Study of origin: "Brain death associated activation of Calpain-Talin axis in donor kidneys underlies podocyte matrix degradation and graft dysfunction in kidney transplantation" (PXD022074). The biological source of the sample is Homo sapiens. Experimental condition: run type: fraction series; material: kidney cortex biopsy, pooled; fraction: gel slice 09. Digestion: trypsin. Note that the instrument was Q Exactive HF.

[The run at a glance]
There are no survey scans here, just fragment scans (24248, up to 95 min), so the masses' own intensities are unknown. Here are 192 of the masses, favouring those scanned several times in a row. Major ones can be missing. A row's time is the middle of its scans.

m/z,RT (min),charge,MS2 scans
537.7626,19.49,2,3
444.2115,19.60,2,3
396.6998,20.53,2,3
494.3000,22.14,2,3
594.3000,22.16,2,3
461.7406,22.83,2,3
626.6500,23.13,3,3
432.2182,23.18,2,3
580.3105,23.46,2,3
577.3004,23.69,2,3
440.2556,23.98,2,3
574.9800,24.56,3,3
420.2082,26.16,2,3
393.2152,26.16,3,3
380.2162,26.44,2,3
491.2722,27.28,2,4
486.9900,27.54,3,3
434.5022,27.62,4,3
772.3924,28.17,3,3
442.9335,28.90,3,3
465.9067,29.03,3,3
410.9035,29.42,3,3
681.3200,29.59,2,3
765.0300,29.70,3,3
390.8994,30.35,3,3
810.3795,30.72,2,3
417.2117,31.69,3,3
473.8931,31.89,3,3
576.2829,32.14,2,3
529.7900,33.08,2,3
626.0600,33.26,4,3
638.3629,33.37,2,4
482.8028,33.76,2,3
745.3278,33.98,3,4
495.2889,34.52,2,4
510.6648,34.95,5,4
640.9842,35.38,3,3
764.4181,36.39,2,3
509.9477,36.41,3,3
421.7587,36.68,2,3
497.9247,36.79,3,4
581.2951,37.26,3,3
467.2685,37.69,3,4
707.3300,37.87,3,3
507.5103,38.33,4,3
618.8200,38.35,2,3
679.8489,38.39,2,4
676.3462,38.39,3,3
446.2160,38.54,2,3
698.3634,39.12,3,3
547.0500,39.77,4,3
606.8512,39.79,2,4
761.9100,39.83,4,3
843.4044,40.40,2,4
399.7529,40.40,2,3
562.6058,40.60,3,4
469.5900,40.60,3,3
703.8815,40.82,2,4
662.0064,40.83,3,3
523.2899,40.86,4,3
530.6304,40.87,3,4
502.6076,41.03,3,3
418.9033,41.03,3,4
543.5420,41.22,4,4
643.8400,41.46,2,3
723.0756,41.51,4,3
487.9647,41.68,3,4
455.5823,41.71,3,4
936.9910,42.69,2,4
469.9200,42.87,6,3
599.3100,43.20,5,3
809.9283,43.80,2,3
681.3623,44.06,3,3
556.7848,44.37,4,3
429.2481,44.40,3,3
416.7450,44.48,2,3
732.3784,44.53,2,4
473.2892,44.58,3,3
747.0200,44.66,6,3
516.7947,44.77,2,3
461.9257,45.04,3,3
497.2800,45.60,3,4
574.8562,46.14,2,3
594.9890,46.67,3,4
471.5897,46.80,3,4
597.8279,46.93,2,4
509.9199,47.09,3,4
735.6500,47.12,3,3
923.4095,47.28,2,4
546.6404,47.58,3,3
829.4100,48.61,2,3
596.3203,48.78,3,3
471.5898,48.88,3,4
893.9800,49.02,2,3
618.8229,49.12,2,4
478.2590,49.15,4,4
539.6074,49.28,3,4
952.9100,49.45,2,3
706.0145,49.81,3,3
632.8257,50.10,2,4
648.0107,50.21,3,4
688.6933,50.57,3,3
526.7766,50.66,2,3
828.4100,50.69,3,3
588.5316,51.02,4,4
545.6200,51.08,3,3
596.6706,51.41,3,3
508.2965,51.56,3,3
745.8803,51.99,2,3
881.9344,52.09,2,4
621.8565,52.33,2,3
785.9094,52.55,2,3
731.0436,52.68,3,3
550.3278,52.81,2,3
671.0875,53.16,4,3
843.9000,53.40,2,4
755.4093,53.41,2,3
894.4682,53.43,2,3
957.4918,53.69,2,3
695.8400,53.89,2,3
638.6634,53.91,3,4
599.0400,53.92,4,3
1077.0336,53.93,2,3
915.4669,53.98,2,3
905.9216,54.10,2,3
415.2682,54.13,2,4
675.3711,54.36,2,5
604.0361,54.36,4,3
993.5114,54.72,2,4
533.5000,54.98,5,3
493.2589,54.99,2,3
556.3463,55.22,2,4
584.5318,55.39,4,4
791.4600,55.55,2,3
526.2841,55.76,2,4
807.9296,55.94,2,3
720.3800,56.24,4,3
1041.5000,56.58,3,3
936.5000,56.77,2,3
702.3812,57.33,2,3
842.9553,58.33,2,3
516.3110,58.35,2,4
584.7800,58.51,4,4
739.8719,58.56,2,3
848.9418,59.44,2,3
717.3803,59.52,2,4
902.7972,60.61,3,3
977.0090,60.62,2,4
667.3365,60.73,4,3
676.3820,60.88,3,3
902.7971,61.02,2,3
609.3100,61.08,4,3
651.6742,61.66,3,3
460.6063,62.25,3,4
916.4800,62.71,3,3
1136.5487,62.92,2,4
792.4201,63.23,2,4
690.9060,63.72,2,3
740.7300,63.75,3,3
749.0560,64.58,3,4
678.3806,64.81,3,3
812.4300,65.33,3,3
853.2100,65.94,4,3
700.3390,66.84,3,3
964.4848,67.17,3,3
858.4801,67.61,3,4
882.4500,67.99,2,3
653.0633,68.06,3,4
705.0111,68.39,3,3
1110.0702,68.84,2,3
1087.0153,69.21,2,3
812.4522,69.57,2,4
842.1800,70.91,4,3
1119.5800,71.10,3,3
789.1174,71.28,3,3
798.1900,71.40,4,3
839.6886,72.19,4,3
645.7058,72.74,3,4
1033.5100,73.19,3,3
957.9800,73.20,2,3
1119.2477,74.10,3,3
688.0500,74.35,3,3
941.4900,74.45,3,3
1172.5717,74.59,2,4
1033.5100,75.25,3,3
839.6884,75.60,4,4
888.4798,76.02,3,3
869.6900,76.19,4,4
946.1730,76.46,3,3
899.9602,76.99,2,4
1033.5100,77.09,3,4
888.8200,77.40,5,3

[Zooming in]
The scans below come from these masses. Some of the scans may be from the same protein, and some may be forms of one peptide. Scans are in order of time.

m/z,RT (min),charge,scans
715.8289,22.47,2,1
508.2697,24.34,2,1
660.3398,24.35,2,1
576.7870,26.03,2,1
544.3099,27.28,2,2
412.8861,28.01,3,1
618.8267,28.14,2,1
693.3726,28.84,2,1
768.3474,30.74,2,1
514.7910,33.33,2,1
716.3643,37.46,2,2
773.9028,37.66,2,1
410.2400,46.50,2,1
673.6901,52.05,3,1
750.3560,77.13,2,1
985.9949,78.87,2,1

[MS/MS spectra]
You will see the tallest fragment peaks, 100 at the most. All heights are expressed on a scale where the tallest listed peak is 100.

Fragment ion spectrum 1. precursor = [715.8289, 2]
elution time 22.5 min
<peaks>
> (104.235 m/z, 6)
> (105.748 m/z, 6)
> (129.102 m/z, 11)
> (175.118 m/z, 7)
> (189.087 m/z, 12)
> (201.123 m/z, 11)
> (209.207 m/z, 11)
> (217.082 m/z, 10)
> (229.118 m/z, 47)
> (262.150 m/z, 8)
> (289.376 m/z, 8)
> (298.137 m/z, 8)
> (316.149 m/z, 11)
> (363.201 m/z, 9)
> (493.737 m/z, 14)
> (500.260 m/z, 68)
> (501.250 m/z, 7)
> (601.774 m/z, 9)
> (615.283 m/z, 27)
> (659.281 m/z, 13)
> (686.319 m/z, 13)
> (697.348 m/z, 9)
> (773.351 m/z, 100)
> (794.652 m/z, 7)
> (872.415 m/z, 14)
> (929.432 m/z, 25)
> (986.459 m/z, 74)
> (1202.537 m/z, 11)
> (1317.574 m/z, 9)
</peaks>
Proposed peptide: IDSEGGVSAN[Deamidated]HTSR
How sure: 0.99
Peak identities: y1+ = 175.118; internal TS = 189.087; a2+ = 201.123; internal SE = 217.082; b2+ = 229.118; y2+ = 262.150; b3-H2O+ = 298.137; b3+ = 316.149; y3+ = 363.201; y10++ = 493.737; y4+ = 500.260; y12++ = 601.774; y5+ = 615.283; y13++ = 659.281; y6+ = 686.319; y7+ = 773.351; y8+ = 872.415; y9+ = 929.432; y10+ = 986.459; y12+ = 1202.537; y13+ = 1317.574

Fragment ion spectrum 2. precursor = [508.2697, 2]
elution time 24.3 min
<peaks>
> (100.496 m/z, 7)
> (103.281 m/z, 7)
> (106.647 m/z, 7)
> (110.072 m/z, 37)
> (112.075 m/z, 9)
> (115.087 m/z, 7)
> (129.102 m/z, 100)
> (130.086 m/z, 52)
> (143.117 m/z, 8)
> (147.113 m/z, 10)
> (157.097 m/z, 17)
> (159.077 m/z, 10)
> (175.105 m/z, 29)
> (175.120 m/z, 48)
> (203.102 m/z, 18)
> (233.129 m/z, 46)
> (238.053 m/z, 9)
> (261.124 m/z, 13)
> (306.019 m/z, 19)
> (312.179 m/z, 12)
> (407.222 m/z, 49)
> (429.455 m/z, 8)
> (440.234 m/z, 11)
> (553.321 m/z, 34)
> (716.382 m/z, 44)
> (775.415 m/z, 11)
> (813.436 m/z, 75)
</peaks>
Proposed peptide: TTPYLQHR
How sure: 0.99
Peak identities: imm. H = 110.072; a2+ = 175.105; y1+ = 175.120; b2+ = 203.102; internal PY-CO = 233.129; internal PY = 261.124; y2+ = 312.179; y6++ = 407.222; y3+ = 440.234; y4+ = 553.321; y5+ = 716.382; y6+ = 813.436

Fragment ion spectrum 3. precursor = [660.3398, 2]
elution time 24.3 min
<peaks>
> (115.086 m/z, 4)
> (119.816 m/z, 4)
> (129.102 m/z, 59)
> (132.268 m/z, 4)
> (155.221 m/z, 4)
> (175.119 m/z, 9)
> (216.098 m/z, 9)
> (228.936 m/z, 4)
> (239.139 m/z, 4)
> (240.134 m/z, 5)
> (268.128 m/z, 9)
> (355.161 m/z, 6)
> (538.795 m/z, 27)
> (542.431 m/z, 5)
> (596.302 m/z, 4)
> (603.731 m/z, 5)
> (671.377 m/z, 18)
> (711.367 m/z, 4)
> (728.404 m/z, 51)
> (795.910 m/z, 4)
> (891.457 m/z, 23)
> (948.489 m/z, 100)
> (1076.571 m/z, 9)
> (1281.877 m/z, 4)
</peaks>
Proposed peptide: NEKGYGPATQVR
How sure: 0.99
Peak identities: y1+ = 175.119; a2+ = 216.098; b3-NH3+ = 355.161; y10++ = 538.795; y6+ = 671.377; y7+ = 728.404; y8+ = 891.457; y9+ = 948.489; y10+ = 1076.571

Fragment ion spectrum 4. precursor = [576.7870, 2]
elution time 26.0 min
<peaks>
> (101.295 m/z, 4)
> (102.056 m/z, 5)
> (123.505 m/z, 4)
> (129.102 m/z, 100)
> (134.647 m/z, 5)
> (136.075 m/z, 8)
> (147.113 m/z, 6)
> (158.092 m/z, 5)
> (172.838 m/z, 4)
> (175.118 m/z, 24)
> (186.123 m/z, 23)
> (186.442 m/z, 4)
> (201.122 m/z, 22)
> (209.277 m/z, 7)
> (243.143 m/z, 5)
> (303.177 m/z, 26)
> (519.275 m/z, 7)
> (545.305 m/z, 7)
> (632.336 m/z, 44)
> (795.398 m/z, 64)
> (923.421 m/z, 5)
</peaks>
Proposed peptide: DGGKYSLEQR
How sure: 0.99
Peak identities: imm. E = 102.056; imm. Y = 136.075; y1-NH3+ = 158.092; y1+ = 175.118; internal GK = 186.123; internal SL = 201.122; internal GGK = 243.143; y2+ = 303.177; y9++ = 519.275; y4+ = 545.305; y5+ = 632.336; y6+ = 795.398

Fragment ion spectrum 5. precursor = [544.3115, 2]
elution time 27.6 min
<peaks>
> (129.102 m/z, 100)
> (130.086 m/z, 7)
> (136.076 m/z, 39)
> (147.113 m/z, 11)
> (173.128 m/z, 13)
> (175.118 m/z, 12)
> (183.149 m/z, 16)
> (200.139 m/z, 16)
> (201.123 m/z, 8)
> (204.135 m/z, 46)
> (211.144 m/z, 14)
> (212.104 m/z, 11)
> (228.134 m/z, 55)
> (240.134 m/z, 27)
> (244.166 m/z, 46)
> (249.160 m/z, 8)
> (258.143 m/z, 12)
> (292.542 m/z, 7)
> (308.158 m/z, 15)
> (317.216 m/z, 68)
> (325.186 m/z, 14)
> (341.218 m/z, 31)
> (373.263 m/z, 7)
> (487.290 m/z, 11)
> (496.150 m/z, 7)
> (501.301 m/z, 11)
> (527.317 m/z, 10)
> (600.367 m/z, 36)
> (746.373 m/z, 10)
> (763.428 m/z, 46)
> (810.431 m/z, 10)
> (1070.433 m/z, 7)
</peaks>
Proposed peptide: NPLYVEKPK
How sure: 0.99
Peak identities: y1-H2O+ = 129.102; y1-NH3+ = 130.086; imm. Y = 136.076; y1+ = 147.113; b2+ = 212.104; y2+ = 244.166; b3-NH3+ = 308.158; b3+ = 325.186; y8++ = 487.290; y4+ = 501.301; y5+ = 600.367; y6+ = 763.428

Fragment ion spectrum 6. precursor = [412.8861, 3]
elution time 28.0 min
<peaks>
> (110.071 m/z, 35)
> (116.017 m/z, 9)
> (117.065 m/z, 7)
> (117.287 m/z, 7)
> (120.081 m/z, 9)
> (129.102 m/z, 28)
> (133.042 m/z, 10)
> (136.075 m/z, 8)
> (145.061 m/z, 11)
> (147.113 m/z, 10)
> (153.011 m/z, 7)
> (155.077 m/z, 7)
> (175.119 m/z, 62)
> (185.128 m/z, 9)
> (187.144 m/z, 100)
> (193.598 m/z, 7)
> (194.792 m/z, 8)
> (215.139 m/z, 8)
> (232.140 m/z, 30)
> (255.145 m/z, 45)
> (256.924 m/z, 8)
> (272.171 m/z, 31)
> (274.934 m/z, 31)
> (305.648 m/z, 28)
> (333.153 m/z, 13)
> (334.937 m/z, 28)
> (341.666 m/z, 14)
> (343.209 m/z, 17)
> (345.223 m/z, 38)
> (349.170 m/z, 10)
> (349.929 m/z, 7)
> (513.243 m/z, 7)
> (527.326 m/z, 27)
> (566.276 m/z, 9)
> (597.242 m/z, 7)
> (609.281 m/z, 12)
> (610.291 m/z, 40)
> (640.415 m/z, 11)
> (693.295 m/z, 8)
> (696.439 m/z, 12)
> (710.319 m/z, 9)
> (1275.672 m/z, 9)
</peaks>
Proposed peptide: GSSNHNLLAAPR
How sure: 0.99
Peak identities: imm. H = 110.071; a2+ = 117.065; b2+ = 145.061; y1+ = 175.119; y2-NH3+ = 255.145; y2+ = 272.171; y3+ = 343.209; y5+ = 527.326; b6+ = 597.242; y6+ = 640.415; b7-NH3+ = 693.295; b7+ = 710.319

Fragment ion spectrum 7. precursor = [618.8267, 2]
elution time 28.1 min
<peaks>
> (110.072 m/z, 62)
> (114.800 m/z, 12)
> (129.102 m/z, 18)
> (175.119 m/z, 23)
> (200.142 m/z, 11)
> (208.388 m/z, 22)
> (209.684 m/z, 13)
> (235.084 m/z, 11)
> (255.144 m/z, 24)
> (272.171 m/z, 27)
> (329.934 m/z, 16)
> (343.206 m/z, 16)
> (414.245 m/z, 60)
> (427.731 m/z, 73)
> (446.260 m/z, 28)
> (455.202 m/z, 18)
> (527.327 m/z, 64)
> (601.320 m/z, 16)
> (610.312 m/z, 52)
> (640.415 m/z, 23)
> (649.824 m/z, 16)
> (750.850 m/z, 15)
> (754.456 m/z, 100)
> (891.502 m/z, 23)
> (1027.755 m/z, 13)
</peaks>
Same neutral mass as scan 6, at another charge and at about the same time. Shared peaks include that scan's y1+, y2+, y3+, y5+ and y6+.
Proposed peptide: GSSNHNLLAAPR
How sure: 0.99
Peak identities: imm. H = 110.072; y1+ = 175.119; y2-NH3+ = 255.144; y2+ = 272.171; y3+ = 343.206; y4+ = 414.245; y8++ = 446.260; y5+ = 527.327; parent-NH3++ = 610.312; y6+ = 640.415; y7+ = 754.456; y8+ = 891.502

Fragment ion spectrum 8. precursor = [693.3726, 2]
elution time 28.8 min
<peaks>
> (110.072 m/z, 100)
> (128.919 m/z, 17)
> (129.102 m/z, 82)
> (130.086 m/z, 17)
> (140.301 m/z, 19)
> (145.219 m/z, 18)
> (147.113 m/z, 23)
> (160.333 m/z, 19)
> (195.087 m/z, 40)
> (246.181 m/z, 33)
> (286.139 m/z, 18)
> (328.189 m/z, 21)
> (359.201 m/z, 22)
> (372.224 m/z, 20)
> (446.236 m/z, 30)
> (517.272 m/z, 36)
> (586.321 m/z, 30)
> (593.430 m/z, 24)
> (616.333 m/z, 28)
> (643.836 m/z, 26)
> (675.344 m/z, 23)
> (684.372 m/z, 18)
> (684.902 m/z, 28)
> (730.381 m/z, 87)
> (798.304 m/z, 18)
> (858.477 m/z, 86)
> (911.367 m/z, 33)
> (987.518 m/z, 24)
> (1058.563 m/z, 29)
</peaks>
Proposed peptide: VDLAEKNVASPSR
How sure: 0.99
Peak identities: b3+ = 328.189; y3+ = 359.201; y4+ = 446.236; y5+ = 517.272; y11++ = 586.321; y6+ = 616.333; y12++ = 643.836; parent-H2O++ = 684.372; y7+ = 730.381; y8+ = 858.477; y9+ = 987.518; y10+ = 1058.563

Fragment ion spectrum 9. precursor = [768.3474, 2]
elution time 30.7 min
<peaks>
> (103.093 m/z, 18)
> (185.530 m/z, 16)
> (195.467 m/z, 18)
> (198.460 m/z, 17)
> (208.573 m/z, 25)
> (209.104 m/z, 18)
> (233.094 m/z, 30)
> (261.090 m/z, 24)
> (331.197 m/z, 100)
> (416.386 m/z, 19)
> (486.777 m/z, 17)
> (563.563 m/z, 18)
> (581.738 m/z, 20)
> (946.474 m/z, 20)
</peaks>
Proposed peptide: MEEEAGQTSIEPSK
How sure: 0.60
Peak identities: a2+ = 233.094; b2+ = 261.090; y3+ = 331.197; y9+ = 946.474

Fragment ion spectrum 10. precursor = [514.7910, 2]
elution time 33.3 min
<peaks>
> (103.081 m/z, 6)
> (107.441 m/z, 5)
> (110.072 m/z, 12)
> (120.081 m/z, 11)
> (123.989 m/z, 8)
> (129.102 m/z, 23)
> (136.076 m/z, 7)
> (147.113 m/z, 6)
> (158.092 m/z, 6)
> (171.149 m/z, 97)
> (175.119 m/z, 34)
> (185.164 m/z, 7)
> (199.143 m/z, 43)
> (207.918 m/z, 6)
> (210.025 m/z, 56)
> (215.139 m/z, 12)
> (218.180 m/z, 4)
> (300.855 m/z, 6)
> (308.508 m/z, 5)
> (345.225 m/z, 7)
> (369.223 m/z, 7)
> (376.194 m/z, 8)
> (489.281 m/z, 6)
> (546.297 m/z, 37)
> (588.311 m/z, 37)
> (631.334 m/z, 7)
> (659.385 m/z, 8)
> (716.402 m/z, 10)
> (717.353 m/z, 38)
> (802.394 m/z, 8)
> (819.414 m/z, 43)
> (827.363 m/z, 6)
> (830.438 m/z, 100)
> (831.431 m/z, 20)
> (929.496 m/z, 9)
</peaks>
Proposed peptide: VVLENEAVR
How sure: 0.99
Peak identities: y1-NH3+ = 158.092; a2+ = 171.149; y1+ = 175.119; b2+ = 199.143; y3+ = 345.225; y5+ = 588.311; y6+ = 717.353; y7+ = 830.438

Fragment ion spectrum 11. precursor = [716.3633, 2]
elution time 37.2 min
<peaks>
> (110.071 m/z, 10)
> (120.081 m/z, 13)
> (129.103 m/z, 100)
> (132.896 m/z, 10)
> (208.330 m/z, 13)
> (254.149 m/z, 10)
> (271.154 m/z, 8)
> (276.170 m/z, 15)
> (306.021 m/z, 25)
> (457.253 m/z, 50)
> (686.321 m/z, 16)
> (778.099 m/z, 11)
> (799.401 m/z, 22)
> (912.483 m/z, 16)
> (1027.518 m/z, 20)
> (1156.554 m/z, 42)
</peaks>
Proposed peptide: FKEDLLNN[Deamidated]GQPR
How sure: 0.98
Peak identities: imm. F = 120.081; b2+ = 276.170; y4+ = 457.253; y6+ = 686.321; y7+ = 799.401; y8+ = 912.483; y9+ = 1027.518; y10+ = 1156.554

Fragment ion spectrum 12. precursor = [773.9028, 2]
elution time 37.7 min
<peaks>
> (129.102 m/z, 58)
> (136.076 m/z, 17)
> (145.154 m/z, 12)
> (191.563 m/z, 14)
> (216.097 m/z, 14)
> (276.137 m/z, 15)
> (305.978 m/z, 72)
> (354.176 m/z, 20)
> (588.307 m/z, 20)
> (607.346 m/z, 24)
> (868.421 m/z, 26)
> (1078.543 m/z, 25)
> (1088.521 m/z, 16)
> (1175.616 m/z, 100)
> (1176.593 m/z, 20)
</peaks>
Proposed peptide: KNEPPLTC[Carbamidomethyl]PYSLK
How sure: 0.90
Peak identities: y1-H2O+ = 129.102; imm. Y = 136.076; b3-H2O+ = 354.176; y10++ = 588.307; y5+ = 607.346; y7+ = 868.421; y9+ = 1078.543; y10+ = 1175.616

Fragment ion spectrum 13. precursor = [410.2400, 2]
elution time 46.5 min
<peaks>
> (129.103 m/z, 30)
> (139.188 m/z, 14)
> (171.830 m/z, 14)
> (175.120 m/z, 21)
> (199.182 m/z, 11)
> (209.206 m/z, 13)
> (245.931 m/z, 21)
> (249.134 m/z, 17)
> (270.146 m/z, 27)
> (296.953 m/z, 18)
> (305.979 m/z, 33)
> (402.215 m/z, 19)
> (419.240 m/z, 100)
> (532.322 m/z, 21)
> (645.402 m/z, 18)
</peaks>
Proposed peptide: SSIIPFR
How sure: 0.98
Peak identities: y1+ = 175.120; b3-H2O+ = 270.146; y3-NH3+ = 402.215; y3+ = 419.240; y4+ = 532.322; y5+ = 645.402

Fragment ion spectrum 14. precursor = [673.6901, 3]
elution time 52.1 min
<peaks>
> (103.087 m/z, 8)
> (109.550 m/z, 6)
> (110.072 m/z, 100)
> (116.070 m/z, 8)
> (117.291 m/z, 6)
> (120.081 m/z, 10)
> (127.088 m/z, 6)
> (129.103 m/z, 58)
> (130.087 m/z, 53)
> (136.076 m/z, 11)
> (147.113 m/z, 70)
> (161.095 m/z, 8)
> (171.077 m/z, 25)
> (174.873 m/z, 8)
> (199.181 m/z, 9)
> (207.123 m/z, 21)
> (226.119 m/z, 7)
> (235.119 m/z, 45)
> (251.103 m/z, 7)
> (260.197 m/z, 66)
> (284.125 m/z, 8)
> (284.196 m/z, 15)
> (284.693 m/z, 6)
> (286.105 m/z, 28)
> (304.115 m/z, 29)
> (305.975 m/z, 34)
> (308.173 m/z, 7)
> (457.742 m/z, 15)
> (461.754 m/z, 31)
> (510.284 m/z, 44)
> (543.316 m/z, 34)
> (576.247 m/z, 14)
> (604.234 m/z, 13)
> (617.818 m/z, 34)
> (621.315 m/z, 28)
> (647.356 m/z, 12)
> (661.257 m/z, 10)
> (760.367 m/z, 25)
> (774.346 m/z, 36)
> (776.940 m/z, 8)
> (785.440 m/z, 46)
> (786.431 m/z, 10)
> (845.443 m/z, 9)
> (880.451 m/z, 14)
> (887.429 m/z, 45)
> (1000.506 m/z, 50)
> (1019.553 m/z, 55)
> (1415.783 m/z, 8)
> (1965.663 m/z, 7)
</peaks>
Proposed peptide: STDYHGLLLPHIEGPEIK
How sure: 0.99
Peak identities: imm. H = 110.072; y1-H2O+ = 129.103; y1-NH3+ = 130.087; imm. Y = 136.076; y1+ = 147.113; a2+ = 161.095; b2-H2O+ = 171.077; internal PH-CO = 207.123; internal PH = 235.119; y2+ = 260.197; internal EGP = 284.125; internal GLL = 284.196; b3-H2O+ = 286.105; b3+ = 304.115; internal HGL = 308.173; y8++ = 461.754; y9++ = 510.284; y5+ = 543.316; a5+ = 576.247; b5+ = 604.234; b11++ = 617.818; b6+ = 661.257; b7+ = 774.346; y14++ = 776.940; y7+ = 785.440; b16++ = 880.451; b8+ = 887.429; b9+ = 1000.506; y9+ = 1019.553

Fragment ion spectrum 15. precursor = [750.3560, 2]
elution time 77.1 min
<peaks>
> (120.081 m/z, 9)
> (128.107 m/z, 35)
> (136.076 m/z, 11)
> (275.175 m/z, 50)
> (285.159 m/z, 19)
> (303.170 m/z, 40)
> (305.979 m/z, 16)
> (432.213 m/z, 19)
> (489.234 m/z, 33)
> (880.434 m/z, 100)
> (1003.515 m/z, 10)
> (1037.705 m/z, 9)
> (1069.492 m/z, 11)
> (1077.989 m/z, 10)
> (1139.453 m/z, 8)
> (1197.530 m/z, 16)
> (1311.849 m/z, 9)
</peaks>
Proposed peptide: [Acetyl]-IFEGMPVTFTC[Carbamidomethyl]R
How sure: 0.35
Peak identities: imm. F = 120.081; a1+ = 128.107; a2+ = 275.175; b2-H2O+ = 285.159; b2+ = 303.170; b3+ = 432.213; b4+ = 489.234; y7+ = 880.434; y10+ = 1197.530

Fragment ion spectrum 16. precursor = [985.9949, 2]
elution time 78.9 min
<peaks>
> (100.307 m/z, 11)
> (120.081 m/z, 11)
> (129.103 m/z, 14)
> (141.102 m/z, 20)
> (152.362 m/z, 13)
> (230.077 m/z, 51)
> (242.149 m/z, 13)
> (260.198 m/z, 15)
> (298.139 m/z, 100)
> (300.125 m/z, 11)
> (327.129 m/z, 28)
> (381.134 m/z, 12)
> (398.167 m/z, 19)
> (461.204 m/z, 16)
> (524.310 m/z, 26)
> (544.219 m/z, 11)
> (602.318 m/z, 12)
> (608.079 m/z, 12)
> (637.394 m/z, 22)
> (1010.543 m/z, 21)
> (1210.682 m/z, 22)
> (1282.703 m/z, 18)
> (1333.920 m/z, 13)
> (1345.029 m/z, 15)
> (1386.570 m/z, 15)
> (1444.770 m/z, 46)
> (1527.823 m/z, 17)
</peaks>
Proposed peptide: DNPAEYASLMEILYTLK
How sure: 0.99
Peak identities: y1-H2O+ = 129.103; b2+ = 230.077; y2+ = 260.198; internal PAE = 298.139; b3+ = 327.129; b4-NH3+ = 381.134; b4+ = 398.167; internal PAEY = 461.204; y4+ = 524.310; y5+ = 637.394; y8+ = 1010.543; y10+ = 1210.682; y12+ = 1444.770

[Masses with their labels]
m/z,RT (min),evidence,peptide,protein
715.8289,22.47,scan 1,IDSEGGVSAN[Deamidated]HTSR,HSD17B4
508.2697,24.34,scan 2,TTPYLQHR,NCKIPSD
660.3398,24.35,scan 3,NEKGYGPATQVR,HCFC1 (or a close relative)
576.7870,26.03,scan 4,DGGKYSLEQR,NCKIPSD
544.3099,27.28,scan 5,NPLYVEKPK,MTMR12
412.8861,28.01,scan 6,GSSNHNLLAAPR,COG7
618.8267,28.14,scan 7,GSSNHNLLAAPR,COG7
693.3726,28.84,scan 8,VDLAEKNVASPSR,OPA1
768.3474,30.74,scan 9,MEEEAGQTSIEPSK (uncertain),"ZER1, if the peptide is right"
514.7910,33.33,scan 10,VVLENEAVR,COPG2
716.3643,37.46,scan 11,FKEDLLNN[Deamidated]GQPR,PALLD
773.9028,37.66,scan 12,KNEPPLTC[Carbamidomethyl]PYSLK,SEC63
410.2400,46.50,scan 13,SSIIPFR,ZER1
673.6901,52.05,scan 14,STDYHGLLLPHIEGPEIK,MTMR12
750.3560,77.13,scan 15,[Acetyl]-IFEGMPVTFTC[Carbamidomethyl]R (only a guess),"PALLD, if the peptide is right"
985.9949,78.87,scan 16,DNPAEYASLMEILYTLK,COG7

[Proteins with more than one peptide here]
- Scans 2 and 4: 2 peptides of NCK-interacting protein with SH3 domain (NCKIPSD, Q9NZQ3). These scans cover residues 81-90 and 670-677 of its 722 residues.
- Scans 5 and 14: 2 peptides of Myotubularin-related protein 12 (MTMR12, Q9C0I1). These scans cover residues 538-546 and 620-637 of its 747 residues.
- Scans 6, 7 and 16: 2 peptides of Conserved oligomeric Golgi complex subunit 7 (COG7, P83436). These scans cover residues 538-554 and 557-568 of its 770 residues.